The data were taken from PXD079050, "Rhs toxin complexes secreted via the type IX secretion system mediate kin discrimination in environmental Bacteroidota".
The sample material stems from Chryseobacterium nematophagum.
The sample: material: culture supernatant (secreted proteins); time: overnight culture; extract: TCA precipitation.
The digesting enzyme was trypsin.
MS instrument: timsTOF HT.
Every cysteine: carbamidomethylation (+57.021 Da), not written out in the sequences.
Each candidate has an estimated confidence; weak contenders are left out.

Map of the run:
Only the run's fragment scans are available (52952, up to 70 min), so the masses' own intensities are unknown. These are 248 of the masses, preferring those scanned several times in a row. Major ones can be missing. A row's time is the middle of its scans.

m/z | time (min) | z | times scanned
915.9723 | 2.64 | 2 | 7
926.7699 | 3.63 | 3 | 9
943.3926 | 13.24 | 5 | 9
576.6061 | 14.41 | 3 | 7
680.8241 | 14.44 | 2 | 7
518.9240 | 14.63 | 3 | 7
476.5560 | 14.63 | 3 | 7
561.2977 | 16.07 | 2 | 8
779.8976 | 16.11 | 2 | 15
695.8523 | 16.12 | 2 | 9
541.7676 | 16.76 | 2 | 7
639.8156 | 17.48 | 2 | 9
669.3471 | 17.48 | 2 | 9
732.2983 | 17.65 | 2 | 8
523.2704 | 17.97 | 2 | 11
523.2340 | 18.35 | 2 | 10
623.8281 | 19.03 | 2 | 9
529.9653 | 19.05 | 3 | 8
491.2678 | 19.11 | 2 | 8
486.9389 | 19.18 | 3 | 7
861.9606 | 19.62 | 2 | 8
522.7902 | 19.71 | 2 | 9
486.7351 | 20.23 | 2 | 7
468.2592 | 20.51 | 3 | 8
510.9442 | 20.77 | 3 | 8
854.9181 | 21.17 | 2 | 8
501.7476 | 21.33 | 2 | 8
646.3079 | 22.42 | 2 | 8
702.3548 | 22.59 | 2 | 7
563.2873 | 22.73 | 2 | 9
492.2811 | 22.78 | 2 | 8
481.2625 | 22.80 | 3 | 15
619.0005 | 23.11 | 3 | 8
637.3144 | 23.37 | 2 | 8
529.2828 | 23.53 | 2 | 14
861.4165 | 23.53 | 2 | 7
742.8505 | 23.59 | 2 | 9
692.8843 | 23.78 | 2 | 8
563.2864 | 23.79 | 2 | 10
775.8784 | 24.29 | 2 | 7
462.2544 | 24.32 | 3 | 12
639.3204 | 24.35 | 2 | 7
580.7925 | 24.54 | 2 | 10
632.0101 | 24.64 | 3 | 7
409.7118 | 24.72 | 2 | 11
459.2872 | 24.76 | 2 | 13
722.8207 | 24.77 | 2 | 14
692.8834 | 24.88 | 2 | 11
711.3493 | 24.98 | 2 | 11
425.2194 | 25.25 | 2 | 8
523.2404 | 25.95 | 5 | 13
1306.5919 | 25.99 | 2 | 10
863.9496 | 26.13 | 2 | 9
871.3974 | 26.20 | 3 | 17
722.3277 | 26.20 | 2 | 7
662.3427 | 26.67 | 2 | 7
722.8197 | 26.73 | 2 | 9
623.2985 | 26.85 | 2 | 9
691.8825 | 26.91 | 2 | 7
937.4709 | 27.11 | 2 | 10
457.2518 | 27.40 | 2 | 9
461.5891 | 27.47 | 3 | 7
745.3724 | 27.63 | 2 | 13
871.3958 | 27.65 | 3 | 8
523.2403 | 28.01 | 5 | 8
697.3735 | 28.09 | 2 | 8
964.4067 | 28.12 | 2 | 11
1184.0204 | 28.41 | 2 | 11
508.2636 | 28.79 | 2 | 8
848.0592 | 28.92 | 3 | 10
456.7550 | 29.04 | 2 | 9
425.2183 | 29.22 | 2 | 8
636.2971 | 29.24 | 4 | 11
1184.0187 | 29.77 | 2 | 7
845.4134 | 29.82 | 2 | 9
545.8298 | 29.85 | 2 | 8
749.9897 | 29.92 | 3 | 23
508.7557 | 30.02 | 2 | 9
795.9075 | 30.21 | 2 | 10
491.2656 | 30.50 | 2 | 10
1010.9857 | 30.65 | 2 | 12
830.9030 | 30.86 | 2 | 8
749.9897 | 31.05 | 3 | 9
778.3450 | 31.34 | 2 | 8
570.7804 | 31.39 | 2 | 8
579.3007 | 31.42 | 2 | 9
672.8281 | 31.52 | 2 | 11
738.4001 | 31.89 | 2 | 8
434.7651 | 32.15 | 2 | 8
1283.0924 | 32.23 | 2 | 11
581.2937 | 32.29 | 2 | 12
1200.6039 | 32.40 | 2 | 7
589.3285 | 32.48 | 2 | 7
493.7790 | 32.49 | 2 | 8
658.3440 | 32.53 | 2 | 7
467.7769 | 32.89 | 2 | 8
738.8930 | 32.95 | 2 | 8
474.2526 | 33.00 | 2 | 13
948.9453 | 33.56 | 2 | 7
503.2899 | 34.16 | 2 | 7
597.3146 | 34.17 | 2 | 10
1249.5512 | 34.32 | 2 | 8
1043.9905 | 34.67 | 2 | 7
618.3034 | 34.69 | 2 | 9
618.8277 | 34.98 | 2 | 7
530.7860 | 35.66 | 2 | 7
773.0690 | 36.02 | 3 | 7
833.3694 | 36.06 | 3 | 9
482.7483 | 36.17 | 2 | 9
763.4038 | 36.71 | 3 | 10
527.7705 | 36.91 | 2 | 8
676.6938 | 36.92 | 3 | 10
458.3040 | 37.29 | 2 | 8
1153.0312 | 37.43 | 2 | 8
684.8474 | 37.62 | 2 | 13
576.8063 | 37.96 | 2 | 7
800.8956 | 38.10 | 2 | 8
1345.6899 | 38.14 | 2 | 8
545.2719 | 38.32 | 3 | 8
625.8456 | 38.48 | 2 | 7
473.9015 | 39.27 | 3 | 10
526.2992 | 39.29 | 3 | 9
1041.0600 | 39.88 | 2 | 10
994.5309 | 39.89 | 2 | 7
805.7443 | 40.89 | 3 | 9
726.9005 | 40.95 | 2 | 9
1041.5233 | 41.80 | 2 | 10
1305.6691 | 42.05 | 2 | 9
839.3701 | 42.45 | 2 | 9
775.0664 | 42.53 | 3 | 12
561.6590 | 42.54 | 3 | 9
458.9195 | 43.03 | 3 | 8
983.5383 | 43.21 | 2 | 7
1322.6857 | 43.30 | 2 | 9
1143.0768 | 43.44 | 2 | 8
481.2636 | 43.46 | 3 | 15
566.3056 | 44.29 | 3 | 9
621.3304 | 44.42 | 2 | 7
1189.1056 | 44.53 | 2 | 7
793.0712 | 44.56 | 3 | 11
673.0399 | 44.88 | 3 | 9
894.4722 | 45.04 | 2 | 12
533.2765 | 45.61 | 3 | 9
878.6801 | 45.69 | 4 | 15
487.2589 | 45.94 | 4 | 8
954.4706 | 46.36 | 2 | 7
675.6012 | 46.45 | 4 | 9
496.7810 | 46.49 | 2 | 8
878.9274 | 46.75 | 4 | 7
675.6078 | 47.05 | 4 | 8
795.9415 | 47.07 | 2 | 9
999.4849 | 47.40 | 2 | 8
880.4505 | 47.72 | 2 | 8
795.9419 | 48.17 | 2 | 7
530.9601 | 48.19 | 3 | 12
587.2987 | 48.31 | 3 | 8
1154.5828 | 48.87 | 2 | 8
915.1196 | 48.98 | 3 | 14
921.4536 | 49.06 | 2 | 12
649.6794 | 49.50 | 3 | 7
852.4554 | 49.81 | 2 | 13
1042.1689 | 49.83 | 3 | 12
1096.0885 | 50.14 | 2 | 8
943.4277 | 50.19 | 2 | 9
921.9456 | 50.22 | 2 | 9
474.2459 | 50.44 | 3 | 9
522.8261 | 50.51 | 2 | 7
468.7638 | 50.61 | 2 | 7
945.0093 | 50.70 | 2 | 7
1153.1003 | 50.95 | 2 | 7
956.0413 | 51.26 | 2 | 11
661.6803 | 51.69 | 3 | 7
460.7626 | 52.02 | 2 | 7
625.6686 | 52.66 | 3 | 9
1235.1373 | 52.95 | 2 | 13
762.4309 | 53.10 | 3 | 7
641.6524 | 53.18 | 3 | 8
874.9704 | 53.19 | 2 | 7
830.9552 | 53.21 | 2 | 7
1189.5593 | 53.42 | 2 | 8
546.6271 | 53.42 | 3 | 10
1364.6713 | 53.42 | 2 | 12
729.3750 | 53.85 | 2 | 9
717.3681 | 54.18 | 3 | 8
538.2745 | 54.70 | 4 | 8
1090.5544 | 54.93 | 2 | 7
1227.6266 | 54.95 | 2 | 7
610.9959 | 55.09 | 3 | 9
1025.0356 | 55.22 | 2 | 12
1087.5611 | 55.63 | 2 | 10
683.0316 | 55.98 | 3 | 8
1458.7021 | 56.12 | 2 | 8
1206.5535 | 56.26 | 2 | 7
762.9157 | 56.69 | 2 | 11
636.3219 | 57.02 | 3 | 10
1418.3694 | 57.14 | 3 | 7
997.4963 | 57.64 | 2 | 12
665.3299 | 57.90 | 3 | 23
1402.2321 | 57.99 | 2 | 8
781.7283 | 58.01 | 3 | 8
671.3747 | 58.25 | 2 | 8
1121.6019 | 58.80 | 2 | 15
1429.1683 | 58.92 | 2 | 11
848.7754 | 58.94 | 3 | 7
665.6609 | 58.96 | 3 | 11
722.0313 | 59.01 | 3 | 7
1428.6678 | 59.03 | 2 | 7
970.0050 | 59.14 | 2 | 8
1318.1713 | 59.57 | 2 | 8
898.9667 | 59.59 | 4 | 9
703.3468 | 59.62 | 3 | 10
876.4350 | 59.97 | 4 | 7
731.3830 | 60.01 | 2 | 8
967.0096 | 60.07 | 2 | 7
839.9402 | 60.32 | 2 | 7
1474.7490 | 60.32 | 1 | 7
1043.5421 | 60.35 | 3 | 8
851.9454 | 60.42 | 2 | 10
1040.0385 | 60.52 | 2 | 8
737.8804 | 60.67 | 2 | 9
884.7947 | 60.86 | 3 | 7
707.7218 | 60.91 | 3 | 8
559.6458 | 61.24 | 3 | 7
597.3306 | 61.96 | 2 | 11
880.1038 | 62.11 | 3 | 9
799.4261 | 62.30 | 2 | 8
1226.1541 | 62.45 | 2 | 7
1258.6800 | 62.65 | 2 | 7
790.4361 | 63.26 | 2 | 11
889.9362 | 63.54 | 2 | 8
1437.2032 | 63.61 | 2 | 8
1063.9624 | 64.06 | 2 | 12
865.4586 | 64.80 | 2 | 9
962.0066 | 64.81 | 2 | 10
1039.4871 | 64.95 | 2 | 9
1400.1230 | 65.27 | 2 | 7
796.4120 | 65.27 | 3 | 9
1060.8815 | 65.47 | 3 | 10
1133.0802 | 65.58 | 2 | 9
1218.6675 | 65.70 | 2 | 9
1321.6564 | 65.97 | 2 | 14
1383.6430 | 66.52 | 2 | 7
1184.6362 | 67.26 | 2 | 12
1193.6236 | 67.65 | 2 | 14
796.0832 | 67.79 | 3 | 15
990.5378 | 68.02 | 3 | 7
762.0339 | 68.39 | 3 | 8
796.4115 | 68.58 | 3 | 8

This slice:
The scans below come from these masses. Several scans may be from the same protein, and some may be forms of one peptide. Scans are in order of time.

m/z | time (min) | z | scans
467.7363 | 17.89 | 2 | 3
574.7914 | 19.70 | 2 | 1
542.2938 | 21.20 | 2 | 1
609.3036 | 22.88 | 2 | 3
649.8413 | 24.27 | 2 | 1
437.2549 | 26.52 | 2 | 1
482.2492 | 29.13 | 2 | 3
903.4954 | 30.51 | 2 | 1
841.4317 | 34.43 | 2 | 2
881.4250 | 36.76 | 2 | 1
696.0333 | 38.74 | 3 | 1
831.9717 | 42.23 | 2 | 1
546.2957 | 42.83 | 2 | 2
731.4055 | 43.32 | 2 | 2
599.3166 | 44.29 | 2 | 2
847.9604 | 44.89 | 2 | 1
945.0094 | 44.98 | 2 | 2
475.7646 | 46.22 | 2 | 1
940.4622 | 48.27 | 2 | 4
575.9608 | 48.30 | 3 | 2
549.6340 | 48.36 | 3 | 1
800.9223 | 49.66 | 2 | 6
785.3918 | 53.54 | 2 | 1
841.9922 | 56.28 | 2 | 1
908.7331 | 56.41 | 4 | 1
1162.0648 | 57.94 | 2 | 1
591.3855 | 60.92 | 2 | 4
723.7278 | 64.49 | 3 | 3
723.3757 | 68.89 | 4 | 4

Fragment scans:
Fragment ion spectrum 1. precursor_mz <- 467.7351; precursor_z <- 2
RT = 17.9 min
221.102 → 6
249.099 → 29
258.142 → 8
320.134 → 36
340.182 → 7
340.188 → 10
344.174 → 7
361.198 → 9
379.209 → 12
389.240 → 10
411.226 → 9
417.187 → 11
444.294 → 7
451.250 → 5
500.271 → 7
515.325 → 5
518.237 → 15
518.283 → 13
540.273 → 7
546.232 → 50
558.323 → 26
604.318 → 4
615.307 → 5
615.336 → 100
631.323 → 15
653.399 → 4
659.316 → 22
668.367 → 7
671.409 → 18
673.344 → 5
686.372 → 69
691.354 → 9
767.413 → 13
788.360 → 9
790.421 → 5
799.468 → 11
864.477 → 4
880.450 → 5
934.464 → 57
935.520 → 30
Candidate: [Gln->pyro-Glu]-QHAPEIEK, probability 99%
Explained peaks: 389.240 [y3], 518.283 [y4], 615.336 [y5], 686.372 [y6], 249.099 [b2], 320.134 [b3], 417.187 [b4], 546.232 [b5], 659.316 [b6], 788.360 [b7], 258.142 [y2-H2O], 500.271 [y4-H2O], 668.367 [y6-H2O], 221.102 [a2], 518.237 [a5], 631.323 [a6], 934.464 [precursor], 340.188 [internal PEI], 411.226 [internal APEI]

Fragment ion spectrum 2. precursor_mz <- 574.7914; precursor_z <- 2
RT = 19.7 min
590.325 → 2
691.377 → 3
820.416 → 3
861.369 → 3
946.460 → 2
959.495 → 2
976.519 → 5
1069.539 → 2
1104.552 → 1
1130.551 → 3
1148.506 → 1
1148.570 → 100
Candidate: GDRETSTNIR, probability 90%
Explained peaks: 590.325 [y5], 691.377 [y6], 820.416 [y7], 976.519 [y8], 861.369 [b8], 959.495 [y8-NH3], 1148.570 [precursor]

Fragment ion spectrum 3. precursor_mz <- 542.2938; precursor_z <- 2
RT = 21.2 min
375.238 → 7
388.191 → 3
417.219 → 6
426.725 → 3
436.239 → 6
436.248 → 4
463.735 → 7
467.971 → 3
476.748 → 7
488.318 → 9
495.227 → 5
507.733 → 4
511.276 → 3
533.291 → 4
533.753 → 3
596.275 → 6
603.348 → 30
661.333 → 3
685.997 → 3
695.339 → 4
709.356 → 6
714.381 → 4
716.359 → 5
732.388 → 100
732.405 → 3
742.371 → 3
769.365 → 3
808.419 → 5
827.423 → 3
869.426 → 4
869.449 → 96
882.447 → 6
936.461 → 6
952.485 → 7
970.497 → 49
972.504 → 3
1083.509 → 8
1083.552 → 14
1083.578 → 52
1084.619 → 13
Candidate: ITHEDIVTR, probability 99%
Explained peaks: 375.238 [y3], 488.318 [y4], 603.348 [y5], 732.388 [y6], 869.449 [y7], 970.497 [y8], 596.275 [b5], 709.356 [b6], 808.419 [b7], 714.381 [y6-H2O], 952.485 [y8-H2O], 476.748 [y8-H2O++], 533.291 [precursor-H2O++], 1083.578 [precursor]

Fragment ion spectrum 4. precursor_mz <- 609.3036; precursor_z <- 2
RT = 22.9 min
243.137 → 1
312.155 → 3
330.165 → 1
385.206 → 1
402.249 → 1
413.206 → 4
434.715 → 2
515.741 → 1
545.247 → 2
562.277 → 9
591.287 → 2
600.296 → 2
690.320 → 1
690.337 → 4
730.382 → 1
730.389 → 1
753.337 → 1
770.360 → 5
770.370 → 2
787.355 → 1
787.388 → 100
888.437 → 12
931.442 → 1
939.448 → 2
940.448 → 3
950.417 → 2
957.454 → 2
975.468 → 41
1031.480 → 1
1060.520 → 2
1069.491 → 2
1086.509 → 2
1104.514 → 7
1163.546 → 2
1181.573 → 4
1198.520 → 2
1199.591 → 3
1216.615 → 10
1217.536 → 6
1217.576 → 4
Candidate: unidentified

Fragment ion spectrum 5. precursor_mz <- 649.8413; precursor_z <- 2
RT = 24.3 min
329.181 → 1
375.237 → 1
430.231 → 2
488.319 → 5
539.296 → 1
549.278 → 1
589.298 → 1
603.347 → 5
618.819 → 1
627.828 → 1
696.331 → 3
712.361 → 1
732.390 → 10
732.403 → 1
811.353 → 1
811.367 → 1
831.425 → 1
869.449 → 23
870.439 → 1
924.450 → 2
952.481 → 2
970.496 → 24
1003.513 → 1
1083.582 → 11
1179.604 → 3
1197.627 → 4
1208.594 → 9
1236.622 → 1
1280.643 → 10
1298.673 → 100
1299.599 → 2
Compared with scan 3, the neutral mass is about 215.10 Da heavier. The peaks in common include that scan's y3, y4, y5, y6, y7 and y8. Moved by the same mass: scan 3's b5 to 811.353 (b7 here), b6 to 924.450 (b8 here).
Candidate: TNITHEDIVTR, probability 99%
Explained peaks: 375.237 [y3], 488.319 [y4], 603.347 [y5], 732.390 [y6], 869.449 [y7], 970.496 [y8], 1083.582 [y9], 1197.627 [y10], 329.181 [b3], 430.231 [b4], 696.331 [b6], 811.353 [b7], 924.450 [b8], 952.481 [y8-H2O], 1179.604 [y10-H2O], 549.278 [b5-H2O], 1298.673 [precursor]

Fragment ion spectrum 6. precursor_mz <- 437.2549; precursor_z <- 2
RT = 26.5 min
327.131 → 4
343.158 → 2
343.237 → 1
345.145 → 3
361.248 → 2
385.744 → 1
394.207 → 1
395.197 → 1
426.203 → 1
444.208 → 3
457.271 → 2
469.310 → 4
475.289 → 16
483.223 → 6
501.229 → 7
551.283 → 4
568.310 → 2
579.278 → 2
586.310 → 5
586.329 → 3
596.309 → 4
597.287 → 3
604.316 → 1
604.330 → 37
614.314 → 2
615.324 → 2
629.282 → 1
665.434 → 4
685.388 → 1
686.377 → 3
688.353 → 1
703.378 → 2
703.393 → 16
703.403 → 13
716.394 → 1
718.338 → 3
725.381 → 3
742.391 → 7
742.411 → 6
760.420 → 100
Candidate: LGVENTIK, probability 99%
Explained peaks: 361.248 [y3], 475.289 [y4], 604.330 [y5], 703.403 [y6], 760.420 [y7], 614.314 [b6], 343.237 [y3-H2O], 457.271 [y4-H2O], 685.388 [y6-H2O], 686.377 [y6-NH3], 742.411 [y7-H2O], 596.309 [b6-H2O], 597.287 [b6-NH3], 444.208 [internal VENT]

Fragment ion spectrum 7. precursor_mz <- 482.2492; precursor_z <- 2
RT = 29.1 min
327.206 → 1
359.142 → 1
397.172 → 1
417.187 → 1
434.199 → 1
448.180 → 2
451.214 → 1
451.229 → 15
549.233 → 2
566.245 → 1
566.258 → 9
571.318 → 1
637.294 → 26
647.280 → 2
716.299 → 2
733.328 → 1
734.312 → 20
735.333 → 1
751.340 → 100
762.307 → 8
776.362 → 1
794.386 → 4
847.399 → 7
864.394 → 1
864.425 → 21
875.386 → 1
Candidate: VLNADFER, probability 99%
Explained peaks: 451.229 [y3], 566.258 [y4], 637.294 [y5], 751.340 [y6], 864.425 [y7], 327.206 [b3], 434.199 [y3-NH3], 549.233 [y4-NH3], 733.328 [y6-H2O], 734.312 [y6-NH3], 847.399 [y7-NH3]

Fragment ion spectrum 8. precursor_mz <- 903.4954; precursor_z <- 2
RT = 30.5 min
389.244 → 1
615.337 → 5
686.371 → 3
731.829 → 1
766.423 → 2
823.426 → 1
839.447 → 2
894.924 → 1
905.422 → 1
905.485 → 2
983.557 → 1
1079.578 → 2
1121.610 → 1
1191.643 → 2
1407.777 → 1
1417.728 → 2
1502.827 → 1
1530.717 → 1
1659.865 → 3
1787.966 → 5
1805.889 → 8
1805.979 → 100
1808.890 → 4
Relative to scan 1, the neutral mass is about 871.52 Da heavier. Shared peaks include scan 1's y3, y5 and y6. Moved by the same mass: scan 1's b3 to 1191.643 (b11 here), b5 to 1417.728 (b13 here), b7 to 1659.865 (b15 here).
Candidate: LGVENTIKQHAPEIEK, probability 90%
Explained peaks: 389.244 [y3], 615.337 [y5], 686.371 [y6], 823.426 [y7], 1079.578 [y9], 1407.777 [y12], 983.557 [b9], 1191.643 [b11], 1417.728 [b13], 1659.865 [b15], 1805.979 [precursor]

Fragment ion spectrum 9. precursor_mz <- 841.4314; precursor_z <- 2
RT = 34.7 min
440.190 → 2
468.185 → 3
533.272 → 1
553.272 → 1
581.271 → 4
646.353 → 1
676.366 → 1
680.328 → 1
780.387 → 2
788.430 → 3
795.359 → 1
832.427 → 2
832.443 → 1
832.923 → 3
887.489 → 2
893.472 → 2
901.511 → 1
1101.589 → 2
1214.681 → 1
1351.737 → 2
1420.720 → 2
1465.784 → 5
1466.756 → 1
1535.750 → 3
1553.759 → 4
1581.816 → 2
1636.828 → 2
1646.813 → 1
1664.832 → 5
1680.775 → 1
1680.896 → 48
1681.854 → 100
Candidate: TDNHIVDQLIRDDK, probability 99%
Explained peaks: 533.272 [y4], 646.353 [y5], 887.489 [y7], 1101.589 [y9], 1214.681 [y10], 1351.737 [y11], 676.366 [y11++], 1465.784 [y12], 468.185 [b4], 581.271 [b5], 680.328 [b6], 795.359 [b7], 1420.720 [b12], 1535.750 [b13], 440.190 [a4], 553.272 [a5], 832.427 [precursor-H2O++], 832.923 [precursor-NH3++], 1681.854 [precursor]

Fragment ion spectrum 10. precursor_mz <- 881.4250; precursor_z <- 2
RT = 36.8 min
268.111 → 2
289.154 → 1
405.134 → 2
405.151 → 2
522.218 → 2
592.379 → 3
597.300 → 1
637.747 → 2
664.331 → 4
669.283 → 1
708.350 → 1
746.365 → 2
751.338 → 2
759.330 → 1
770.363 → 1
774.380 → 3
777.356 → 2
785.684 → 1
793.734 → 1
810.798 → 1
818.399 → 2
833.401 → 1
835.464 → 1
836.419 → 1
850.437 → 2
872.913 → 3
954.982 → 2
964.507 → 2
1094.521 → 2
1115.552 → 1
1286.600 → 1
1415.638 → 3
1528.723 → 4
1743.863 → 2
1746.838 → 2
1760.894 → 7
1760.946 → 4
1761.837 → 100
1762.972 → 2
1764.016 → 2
Candidate: VDGYSFEEDQKFIGK, probability 90%
Explained peaks: 592.379 [y5], 835.464 [y7], 964.507 [y8], 664.331 [y11++], 522.218 [b5], 669.283 [b6], 1761.837 [precursor]

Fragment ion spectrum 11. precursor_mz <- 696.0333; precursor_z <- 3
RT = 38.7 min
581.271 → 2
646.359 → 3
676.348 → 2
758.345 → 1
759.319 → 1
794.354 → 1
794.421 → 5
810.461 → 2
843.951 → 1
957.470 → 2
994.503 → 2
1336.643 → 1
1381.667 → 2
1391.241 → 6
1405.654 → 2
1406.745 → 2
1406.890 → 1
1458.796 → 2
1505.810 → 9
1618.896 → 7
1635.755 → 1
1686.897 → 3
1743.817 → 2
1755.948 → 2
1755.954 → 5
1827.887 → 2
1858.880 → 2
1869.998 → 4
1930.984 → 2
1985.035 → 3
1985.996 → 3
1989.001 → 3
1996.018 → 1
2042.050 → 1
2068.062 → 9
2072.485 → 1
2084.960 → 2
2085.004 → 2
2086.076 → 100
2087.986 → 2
Relative to scan 9, this peptide measures about 404.23 Da heavier. Shared peaks include scan 9's b5. Moved by the same mass: scan 9's y9 to 1505.810 (y12 here), y10 to 1618.896 (y13 here), y11 to 1755.948 (y14 here), y12 to 1869.998 (y15 here).
Candidate: TDNHIVDQLIRDDKTFR, probability 90%
Explained peaks: 646.359 [y10++], 1406.745 [y11], 1505.810 [y12], 1618.896 [y13], 1755.948 [y14], 1869.998 [y15], 1985.035 [y16], 581.271 [b5], 2086.076 [precursor]

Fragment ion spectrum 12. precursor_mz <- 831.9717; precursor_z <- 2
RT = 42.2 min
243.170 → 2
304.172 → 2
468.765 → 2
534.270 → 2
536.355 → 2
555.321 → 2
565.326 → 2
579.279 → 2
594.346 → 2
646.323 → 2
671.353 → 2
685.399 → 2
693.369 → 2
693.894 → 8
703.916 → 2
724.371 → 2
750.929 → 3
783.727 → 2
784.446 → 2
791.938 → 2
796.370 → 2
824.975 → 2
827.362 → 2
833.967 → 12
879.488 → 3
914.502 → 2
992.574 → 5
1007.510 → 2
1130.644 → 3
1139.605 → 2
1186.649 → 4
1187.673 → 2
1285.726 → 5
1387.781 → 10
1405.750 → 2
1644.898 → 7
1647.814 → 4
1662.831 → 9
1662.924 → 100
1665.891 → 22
Candidate: YITVGHLQAGSYLLK, probability 90%
Explained peaks: 536.355 [y4], 879.488 [y8], 992.574 [y9], 565.326 [y10++], 1186.649 [y11], 1285.726 [y12], 693.894 [y13++], 671.353 [b6], 784.446 [b7], 243.170 [y2-NH3], 693.369 [b13-H2O++], 1662.924 [precursor]

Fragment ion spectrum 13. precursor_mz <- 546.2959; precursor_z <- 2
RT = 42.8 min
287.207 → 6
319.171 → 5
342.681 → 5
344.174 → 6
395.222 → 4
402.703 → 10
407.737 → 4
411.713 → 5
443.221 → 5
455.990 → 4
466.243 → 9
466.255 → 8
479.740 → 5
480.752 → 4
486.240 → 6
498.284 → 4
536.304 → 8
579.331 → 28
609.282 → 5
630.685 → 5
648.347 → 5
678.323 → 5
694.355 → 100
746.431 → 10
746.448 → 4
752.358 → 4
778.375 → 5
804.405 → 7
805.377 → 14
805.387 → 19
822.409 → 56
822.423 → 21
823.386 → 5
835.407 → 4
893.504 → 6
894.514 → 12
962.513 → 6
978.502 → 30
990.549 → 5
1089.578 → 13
Candidate: VLNADFERK, probability 30%; else none of these, probability 70%
Explained peaks: 579.331 [y4], 694.355 [y5]

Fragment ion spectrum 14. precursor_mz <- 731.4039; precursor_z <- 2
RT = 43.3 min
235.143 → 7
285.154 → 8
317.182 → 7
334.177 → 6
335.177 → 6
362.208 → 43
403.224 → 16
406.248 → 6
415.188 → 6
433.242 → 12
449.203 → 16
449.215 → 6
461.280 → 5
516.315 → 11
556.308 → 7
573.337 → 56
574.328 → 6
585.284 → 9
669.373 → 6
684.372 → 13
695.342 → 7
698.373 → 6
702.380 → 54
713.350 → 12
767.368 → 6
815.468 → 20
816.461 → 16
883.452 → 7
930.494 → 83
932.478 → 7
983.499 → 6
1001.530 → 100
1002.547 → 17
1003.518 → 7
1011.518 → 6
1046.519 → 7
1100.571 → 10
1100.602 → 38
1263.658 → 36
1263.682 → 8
Candidate: VVYVADLEGLNAAK, probability 99%
Explained peaks: 516.315 [y5], 573.337 [y6], 702.380 [y7], 815.468 [y8], 930.494 [y9], 1001.530 [y10], 1100.602 [y11], 1263.658 [y12], 362.208 [b3], 461.280 [b4], 556.308 [y6-NH3], 684.372 [y7-H2O], 334.177 [internal YVA], 449.203 [internal YVAD]

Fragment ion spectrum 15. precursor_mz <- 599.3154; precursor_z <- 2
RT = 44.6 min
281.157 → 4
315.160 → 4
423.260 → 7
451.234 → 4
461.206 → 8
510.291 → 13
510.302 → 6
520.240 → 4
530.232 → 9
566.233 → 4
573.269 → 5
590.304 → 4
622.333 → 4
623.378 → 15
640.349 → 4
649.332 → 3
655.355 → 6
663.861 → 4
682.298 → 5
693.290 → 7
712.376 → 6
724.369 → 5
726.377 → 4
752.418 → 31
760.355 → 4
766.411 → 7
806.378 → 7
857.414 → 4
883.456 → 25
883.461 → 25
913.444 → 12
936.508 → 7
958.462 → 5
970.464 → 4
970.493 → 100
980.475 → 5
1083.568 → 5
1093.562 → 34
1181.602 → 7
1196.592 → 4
Candidate: NLSMELSYLK, probability 99%
Explained peaks: 423.260 [y3], 510.291 [y4], 623.378 [y5], 752.418 [y6], 883.461 [y7], 970.493 [y8], 1083.568 [y9], 315.160 [b3], 590.304 [precursor-H2O++], 461.206 [internal LSME]

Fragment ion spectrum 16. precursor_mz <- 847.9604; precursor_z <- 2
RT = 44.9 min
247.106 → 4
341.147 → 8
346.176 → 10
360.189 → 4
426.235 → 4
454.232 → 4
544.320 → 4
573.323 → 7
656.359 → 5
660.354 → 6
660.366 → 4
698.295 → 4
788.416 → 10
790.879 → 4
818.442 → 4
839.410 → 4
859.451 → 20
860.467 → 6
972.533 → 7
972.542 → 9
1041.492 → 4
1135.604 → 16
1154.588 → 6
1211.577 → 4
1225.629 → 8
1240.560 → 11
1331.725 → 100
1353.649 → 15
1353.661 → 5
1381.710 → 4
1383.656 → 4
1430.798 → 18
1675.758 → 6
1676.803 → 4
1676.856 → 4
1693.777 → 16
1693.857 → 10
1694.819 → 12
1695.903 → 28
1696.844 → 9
Candidate: YTVPVYIAQSPISEK, probability 99%
Explained peaks: 573.323 [y5], 660.354 [y6], 788.416 [y7], 859.451 [y8], 972.533 [y9], 1135.604 [y10], 1331.725 [y12], 1430.798 [y13], 247.106 [b2-H2O], 346.176 [b3-H2O], 818.442 [b7-H2O], 360.189 [internal PVY], 426.235 [internal QSPI]

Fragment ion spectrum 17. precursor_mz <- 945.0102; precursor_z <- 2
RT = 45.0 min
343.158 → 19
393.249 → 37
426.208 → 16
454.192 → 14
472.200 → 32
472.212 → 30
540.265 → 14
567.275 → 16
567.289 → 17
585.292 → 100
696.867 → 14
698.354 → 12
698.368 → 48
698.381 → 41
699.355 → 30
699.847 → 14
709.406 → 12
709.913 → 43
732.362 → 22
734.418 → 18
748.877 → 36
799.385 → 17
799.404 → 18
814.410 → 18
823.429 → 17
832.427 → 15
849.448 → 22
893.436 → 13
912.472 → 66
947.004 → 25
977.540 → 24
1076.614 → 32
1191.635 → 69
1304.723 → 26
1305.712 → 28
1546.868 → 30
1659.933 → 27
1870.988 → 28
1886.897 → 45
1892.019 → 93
Candidate: GGDIELIDVKDNQVFVK, probability 99%
Explained peaks: 393.249 [y3], 734.418 [y6], 849.448 [y7], 977.540 [y8], 1076.614 [y9], 1191.635 [y10], 1304.723 [y11], 709.406 [y12++], 1546.868 [y13], 1659.933 [y14], 343.158 [b4], 472.200 [b5], 585.292 [b6], 698.368 [b7], 912.472 [b9], 699.355 [b13++], 748.877 [b14++], 832.427 [y7-NH3], 454.192 [b5-H2O], 567.275 [b6-H2O]

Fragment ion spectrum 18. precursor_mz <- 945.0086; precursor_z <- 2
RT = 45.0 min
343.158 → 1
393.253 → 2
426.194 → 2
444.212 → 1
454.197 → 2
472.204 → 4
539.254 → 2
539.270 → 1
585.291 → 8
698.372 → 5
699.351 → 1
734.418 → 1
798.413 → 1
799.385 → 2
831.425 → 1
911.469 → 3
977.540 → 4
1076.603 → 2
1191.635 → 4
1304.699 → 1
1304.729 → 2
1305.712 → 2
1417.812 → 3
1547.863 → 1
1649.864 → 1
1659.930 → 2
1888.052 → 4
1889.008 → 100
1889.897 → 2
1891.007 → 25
Same precursor as scan 17 and at about the same time. Recurring here: that scan's b13++, y3, y6, y8, y9, y10, y11 and y14.
Candidate: GGDIELIDVKDNQVFVK, probability 99%
Explained peaks: 393.253 [y3], 734.418 [y6], 977.540 [y8], 1076.603 [y9], 1191.635 [y10], 1304.729 [y11], 1417.812 [y12], 1659.930 [y14], 343.158 [b4], 472.204 [b5], 585.291 [b6], 698.372 [b7], 699.351 [b13++], 831.425 [y7-H2O], 454.197 [b5-H2O], 444.212 [a5], 1889.008 [precursor]

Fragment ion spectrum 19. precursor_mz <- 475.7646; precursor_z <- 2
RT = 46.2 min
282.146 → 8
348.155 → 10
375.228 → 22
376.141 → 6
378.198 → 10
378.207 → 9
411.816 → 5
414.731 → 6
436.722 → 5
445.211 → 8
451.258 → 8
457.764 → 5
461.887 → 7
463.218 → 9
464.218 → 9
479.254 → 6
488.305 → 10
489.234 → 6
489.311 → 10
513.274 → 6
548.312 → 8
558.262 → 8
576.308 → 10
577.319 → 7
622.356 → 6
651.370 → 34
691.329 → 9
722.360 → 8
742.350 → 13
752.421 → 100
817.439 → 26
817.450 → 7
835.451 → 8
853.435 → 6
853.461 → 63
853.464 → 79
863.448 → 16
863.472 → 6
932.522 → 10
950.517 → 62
Candidate: PTTYLLDK, probability 99%
Explained peaks: 375.228 [y3], 488.305 [y4], 651.370 [y5], 752.421 [y6], 853.464 [y7], 463.218 [b4], 576.308 [b5], 835.451 [y7-H2O], 282.146 [b3-H2O], 445.211 [b4-H2O], 950.517 [precursor]

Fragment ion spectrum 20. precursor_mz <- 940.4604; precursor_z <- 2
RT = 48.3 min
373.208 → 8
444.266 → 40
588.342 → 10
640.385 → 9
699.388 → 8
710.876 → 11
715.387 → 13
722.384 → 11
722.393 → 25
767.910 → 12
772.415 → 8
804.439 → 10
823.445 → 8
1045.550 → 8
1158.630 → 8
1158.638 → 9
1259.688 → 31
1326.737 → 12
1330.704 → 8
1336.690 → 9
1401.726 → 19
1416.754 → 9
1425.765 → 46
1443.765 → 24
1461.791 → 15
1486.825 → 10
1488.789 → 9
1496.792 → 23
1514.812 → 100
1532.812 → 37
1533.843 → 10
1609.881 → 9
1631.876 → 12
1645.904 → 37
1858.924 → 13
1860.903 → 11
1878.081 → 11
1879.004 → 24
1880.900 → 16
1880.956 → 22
Candidate: SLTYDAGDVWAITNPEK, probability 60%; else none of these, probability 40%
Explained peaks: 373.208 [y3], 772.415 [y7]

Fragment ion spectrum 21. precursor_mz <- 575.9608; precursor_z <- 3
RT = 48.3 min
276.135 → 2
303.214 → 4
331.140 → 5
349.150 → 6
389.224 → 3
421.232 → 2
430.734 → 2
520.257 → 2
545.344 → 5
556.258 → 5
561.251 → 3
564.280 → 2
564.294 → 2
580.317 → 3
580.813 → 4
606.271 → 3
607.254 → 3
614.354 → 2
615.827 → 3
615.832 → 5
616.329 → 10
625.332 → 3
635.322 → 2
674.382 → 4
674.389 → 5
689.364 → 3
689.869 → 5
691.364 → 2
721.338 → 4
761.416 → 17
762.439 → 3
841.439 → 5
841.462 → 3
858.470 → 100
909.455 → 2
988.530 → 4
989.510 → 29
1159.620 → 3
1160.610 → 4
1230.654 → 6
Candidate: NSFFAGLMPSEIEKR, probability 99%
Explained peaks: 303.214 [y2], 545.344 [y4], 674.382 [y5], 761.416 [y6], 858.470 [y7], 989.510 [y8], 1159.620 [y10], 580.317 [y10++], 1230.654 [y11], 615.827 [y11++], 689.364 [y12++], 349.150 [b3], 841.439 [y7-NH3], 421.232 [y7-NH3++], 331.140 [b3-H2O], 606.271 [b6-H2O], 607.254 [b6-NH3], 276.135 [internal FAG], 556.258 [internal PSEIE], 580.813 [y10++ 13C], 689.869 [y12++ 13C]

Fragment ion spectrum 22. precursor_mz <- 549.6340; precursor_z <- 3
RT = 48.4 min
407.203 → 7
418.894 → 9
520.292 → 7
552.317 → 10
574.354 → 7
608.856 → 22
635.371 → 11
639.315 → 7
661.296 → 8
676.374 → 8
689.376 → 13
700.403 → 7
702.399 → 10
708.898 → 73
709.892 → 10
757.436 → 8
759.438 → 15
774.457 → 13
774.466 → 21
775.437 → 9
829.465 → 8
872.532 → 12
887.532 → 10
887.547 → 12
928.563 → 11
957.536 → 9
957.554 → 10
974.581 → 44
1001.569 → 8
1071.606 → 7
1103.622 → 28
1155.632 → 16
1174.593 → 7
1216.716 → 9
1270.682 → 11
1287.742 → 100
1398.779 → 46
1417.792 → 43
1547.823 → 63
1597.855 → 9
Candidate: VMEALESIRPFLNK, probability 99%
Explained peaks: 774.466 [y6], 887.547 [y7], 974.581 [y8], 1103.622 [y9], 552.317 [y9++], 1216.716 [y10], 608.856 [y10++], 1287.742 [y11], 708.898 [y12++], 1547.823 [y13], 757.436 [y6-NH3], 957.554 [y8-NH3], 635.371 [y11-H2O++], 1398.779 [y12-H2O]

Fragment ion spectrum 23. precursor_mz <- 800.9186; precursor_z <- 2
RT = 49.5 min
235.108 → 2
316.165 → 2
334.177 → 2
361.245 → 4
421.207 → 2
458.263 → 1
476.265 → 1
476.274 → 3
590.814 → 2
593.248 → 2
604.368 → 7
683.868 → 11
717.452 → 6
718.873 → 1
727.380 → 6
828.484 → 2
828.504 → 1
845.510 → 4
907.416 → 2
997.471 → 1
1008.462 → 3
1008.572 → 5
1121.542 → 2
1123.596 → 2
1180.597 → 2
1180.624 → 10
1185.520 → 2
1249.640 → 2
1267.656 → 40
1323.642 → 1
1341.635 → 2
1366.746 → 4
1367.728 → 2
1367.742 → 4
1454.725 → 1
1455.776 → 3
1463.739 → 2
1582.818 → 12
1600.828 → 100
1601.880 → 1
Candidate: unassigned

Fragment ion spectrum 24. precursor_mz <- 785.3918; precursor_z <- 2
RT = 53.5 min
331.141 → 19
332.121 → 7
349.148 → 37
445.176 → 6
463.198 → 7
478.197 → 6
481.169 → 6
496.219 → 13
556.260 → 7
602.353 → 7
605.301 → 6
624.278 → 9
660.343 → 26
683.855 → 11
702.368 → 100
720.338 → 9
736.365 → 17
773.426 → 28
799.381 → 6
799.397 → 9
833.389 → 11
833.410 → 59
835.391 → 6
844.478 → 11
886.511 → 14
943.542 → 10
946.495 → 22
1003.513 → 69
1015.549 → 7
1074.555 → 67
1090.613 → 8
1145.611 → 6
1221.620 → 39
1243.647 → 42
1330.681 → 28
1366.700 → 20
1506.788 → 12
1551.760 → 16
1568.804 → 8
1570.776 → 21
Relative to scan 21, this peptide measures about 156.09 Da lighter. Shared peaks include scan 21's b3. Moved by the same mass: scan 21's y7 to 702.368 (y6 here), y8 to 833.410 (y7 here), y10 to 1003.513 (y9 here), y11 to 1074.555 (y10 here).
Candidate: NSFFAGLMPSEIEK, probability 90%
Explained peaks: 702.368 [y6], 833.410 [y7], 946.495 [y8], 1003.513 [y9], 1074.555 [y10], 1221.620 [y11], 349.148 [b3], 496.219 [b4], 624.278 [b6], 331.141 [b3-H2O], 332.121 [b3-NH3], 720.338 [b7-NH3], 445.176 [internal MPSE], 556.260 [internal PSEIE]
Probable second peptide in the scan: FGM[Oxidation]EFVELNELVK, 2+, precursor 785.90. Ions: 602.353 [y5], 844.478 [y7], 943.542 [y8], 1090.613 [y9], 1366.700 [y11]

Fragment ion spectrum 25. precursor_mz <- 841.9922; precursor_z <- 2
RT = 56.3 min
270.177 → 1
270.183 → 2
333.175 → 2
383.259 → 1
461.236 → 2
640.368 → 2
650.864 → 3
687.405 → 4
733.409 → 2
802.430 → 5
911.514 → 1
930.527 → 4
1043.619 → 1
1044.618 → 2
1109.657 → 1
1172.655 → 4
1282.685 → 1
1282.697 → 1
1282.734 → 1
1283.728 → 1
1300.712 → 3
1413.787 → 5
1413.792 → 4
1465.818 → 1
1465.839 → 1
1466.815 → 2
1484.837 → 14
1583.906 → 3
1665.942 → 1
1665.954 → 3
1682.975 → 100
Candidate: VVAIQEIKDLLQDAK, probability 99%
Explained peaks: 333.175 [y3], 461.236 [y4], 687.405 [y6], 802.430 [y7], 930.527 [y8], 1043.619 [y9], 1172.655 [y10], 1300.712 [y11], 650.864 [y11++], 1413.792 [y12], 1484.837 [y13], 1583.906 [y14], 270.183 [b3], 640.368 [b6], 1109.657 [b10], 1465.818 [b13], 733.409 [b13++], 1282.697 [y11-H2O], 1466.815 [y13-H2O], 1682.975 [precursor]

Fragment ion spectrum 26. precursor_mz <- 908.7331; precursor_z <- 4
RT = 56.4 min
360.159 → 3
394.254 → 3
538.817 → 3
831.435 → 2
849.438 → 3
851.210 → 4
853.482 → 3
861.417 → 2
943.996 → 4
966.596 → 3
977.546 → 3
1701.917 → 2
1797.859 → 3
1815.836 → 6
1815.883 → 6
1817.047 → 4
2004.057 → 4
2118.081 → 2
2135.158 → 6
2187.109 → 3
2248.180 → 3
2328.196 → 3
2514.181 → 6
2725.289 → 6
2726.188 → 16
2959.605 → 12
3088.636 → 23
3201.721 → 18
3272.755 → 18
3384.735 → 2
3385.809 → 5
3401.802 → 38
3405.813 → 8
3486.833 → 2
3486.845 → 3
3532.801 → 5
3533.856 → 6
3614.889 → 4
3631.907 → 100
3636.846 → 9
Relative to scan 22, the neutral mass is about 1985.02 Da heavier. Moved by the same mass: scan 22's y8 to 2959.605 (y26 here), y9 to 3088.636 (y27 here), y10 to 3201.721 (y28 here), y11 to 3272.755 (y29 here).
Candidate: VMEALESIRPFLNKDGGDIELIDVKDNQVFVK, probability 90%
Explained peaks: 977.546 [y8], 2959.605 [y26], 3088.636 [y27], 3201.721 [y28], 3272.755 [y29], 3401.802 [y30], 851.210 [y30++++], 360.159 [b3], 2328.196 [b21], 831.435 [y7-H2O], 3631.907 [precursor]

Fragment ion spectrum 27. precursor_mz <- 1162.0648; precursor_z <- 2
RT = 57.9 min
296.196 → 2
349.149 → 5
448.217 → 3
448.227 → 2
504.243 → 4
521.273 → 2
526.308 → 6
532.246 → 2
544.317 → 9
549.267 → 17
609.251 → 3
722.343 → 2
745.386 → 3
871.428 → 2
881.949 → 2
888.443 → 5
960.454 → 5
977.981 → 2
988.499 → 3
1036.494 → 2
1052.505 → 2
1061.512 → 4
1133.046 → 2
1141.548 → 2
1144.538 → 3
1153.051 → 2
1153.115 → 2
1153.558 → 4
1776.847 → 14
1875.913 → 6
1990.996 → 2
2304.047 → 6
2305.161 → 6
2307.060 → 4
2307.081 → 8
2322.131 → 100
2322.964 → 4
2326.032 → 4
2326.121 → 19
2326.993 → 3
Candidate: GYQVTPVNSVNEALELMDSEK, probability 90%
Explained peaks: 609.251 [y5], 722.343 [y6], 1875.913 [y17], 349.149 [b3], 448.217 [b4], 549.267 [b5], 745.386 [b7], 532.246 [b5-NH3], 1141.548 [b11-H2O], 521.273 [a5], 1153.051 [precursor-H2O++], 1153.558 [precursor-NH3++]

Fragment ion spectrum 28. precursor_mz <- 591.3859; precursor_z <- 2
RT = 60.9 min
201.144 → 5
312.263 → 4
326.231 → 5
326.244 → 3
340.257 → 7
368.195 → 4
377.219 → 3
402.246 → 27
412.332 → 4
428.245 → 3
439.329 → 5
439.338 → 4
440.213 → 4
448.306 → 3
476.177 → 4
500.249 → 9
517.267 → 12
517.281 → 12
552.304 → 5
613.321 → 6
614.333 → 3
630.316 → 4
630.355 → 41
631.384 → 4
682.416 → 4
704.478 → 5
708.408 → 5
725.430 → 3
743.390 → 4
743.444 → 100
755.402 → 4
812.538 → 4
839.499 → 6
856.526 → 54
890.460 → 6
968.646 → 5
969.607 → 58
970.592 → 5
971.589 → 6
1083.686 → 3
Candidate: VLLLLIDNLR, probability 99%
Explained peaks: 402.246 [y3], 517.267 [y4], 630.355 [y5], 743.444 [y6], 856.526 [y7], 969.607 [y8], 326.244 [b3], 439.329 [b4], 500.249 [y4-NH3], 725.430 [y6-H2O], 839.499 [y7-NH3], 340.257 [internal LLL]

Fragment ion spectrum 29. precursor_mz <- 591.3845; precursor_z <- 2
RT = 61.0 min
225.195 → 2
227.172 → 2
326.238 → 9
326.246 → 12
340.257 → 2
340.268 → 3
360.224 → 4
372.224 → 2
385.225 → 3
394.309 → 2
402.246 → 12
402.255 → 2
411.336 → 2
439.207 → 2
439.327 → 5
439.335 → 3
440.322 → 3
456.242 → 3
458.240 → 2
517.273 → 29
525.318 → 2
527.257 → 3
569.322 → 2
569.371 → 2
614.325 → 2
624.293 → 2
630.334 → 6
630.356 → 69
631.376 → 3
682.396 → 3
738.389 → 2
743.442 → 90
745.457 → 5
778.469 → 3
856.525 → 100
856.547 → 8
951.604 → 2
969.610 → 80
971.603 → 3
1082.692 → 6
Same precursor as scan 28 and at about the same time. The peaks in common include scan 28's b3, b4, y3, y4, y5, y6, y7 and y8.
Candidate: VLLLLIDNLR, probability 99%
Explained peaks: 402.246 [y3], 517.273 [y4], 630.356 [y5], 743.442 [y6], 372.224 [y6++], 856.525 [y7], 969.610 [y8], 1082.692 [y9], 326.246 [b3], 439.327 [b4], 951.604 [y8-H2O], 411.336 [a4], 340.257 [internal LLL], 456.242 [internal LIDN]

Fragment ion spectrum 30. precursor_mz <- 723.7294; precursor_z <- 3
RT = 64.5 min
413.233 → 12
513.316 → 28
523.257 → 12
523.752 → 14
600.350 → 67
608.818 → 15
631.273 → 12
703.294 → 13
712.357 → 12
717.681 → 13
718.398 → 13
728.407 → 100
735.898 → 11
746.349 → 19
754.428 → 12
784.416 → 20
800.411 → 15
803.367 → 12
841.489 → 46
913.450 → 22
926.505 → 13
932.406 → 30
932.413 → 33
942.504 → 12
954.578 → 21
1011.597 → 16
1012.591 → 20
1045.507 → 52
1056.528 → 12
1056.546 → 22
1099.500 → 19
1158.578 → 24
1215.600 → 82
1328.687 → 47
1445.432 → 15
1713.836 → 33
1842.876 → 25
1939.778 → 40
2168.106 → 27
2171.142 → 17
Candidate: SREEMIGEIIGLLQSPIQR, probability 99%
Explained peaks: 513.316 [y4], 600.350 [y5], 728.407 [y6], 841.489 [y7], 954.578 [y8], 1011.597 [y9], 746.349 [b6], 803.367 [b7], 932.413 [b8], 1045.507 [b9], 523.257 [b9++], 1158.578 [b10], 1215.600 [b11], 1328.687 [b12]

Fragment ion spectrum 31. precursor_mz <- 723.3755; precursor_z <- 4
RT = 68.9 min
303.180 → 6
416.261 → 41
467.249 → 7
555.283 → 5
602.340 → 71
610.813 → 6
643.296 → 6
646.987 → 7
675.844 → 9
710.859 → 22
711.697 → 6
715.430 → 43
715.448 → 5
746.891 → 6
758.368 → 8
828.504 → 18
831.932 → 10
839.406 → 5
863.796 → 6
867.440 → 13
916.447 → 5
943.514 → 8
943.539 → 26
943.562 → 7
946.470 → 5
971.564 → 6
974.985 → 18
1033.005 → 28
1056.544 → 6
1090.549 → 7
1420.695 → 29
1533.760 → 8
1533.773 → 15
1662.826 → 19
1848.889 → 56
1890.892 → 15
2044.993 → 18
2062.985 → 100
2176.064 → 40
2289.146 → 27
Candidate: TATEVANAHHVFAALEADVDILWIGAR, probability 90%
Explained peaks: 303.180 [y3], 416.261 [y4], 602.340 [y5], 715.430 [y6], 828.504 [y7], 943.539 [y8], 758.368 [b8], 1420.695 [b14], 710.859 [b14++], 1533.773 [b15], 1662.826 [b16], 867.440 [b17++], 1848.889 [b18], 2062.985 [b20], 2176.064 [b21], 2289.146 [b22], 555.283 [b6-H2O], 916.447 [b18-NH3++], 2044.993 [b20-H2O]

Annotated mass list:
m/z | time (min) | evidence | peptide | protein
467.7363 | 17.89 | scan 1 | [Gln->pyro-Glu]-QHAPEIEK | NifU family protein (A0A3M7TFJ0)
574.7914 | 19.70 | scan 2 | GDRETSTNIR | PglZ domain-containing protein (A0A3M7LCT1)
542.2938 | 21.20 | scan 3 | ITHEDIVTR | NifU family protein (A0A3M7TFJ0)
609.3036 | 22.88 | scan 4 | unassigned | -
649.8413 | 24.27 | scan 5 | TNITHEDIVTR | NifU family protein (A0A3M7TFJ0)
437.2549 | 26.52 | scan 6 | LGVENTIK | NifU family protein (A0A3M7TFJ0)
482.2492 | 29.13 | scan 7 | VLNADFER | PglZ domain-containing protein (A0A3M7LCT1)
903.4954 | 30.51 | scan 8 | LGVENTIKQHAPEIEK | NifU family protein (A0A3M7TFJ0)
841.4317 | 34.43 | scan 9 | TDNHIVDQLIRDDK | PglZ domain-containing protein (A0A3M7LCT1)
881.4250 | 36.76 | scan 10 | VDGYSFEEDQKFIGK | Transcription antitermination protein NusB (A0A3M7L681)
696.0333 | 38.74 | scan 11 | TDNHIVDQLIRDDKTFR | PglZ domain-containing protein (A0A3M7LCT1)
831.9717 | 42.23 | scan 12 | YITVGHLQAGSYLLK | T9SS C-terminal target domain-containing protein (A0A3M7L9R1)
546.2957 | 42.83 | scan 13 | VLNADFERK (only a guess) | PglZ domain-containing protein (A0A3M7LCT1), if the peptide is right
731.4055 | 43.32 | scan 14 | VVYVADLEGLNAAK | rplJ
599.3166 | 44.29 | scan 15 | NLSMELSYLK | PglZ domain-containing protein (A0A3M7LCT1)
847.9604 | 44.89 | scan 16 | YTVPVYIAQSPISEK | TlpA family protein disulfide reductase (A0A3M7L5F5)
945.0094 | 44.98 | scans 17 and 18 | GGDIELIDVKDNQVFVK | NifU family protein (A0A3M7TFJ0)
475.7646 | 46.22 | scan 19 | PTTYLLDK | TlpA family protein disulfide reductase (A0A3M7L5F5)
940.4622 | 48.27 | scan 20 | SLTYDAGDVWAITNPEK (uncertain) | PglZ domain-containing protein (A0A3M7LCT1), if the peptide is right
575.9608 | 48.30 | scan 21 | NSFFAGLMPSEIEKR | PglZ domain-containing protein (A0A3M7LCT1)
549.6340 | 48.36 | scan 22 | VMEALESIRPFLNK | NifU family protein (A0A3M7TFJ0)
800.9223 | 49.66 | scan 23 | unassigned | -
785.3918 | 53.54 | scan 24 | NSFFAGLMPSEIEK | PglZ domain-containing protein (A0A3M7LCT1)
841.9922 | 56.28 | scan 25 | VVAIQEIKDLLQDAK | rplJ
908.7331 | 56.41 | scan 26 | VMEALESIRPFLNKDGGDIELIDVKDNQVFVK | NifU family protein (A0A3M7TFJ0)
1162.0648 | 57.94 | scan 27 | GYQVTPVNSVNEALELMDSEK | PglZ domain-containing protein (A0A3M7LCT1)
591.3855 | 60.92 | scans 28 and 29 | VLLLLIDNLR | PglZ domain-containing protein (A0A3M7LCT1)
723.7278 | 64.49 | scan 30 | SREEMIGEIIGLLQSPIQR | rplJ
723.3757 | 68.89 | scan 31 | TATEVANAHHVFAALEADVDILWIGAR | chorismate mutase (A0A3M7TJS4)

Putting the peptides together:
- Scans 1, 3, 5, 6, 8, 17, 18, 22 and 26: 8 peptides of NifU family protein (D1631_07335, A0A3M7TFJ0). These scans cover residues 3-45 and 62-77 of its 82 residues.
- Scans 2, 7, 9, 11, 15, 21, 24, 27, 28 and 29: 9 peptides of PglZ domain-containing protein (D1632_06725, A0A3M7LCT1). These scans cover residues 26-46, 138-147, 227-236, 272-286, 327-334, 364-380 and 425-434 of its 514 residues. Scans 13 and 20 may belong here too.
- Scans 14, 25 and 30: 3 peptides of Large ribosomal subunit protein uL10 (rplJ, A0A3M7TMI0). These scans cover residues 7-35 and 132-150 of its 193 residues.
- Scans 16 and 19: 2 peptides of TlpA family protein disulfide reductase (D1632_16635, A0A3M7L5F5). These scans cover residues 123-137 and 144-151 of its 179 residues.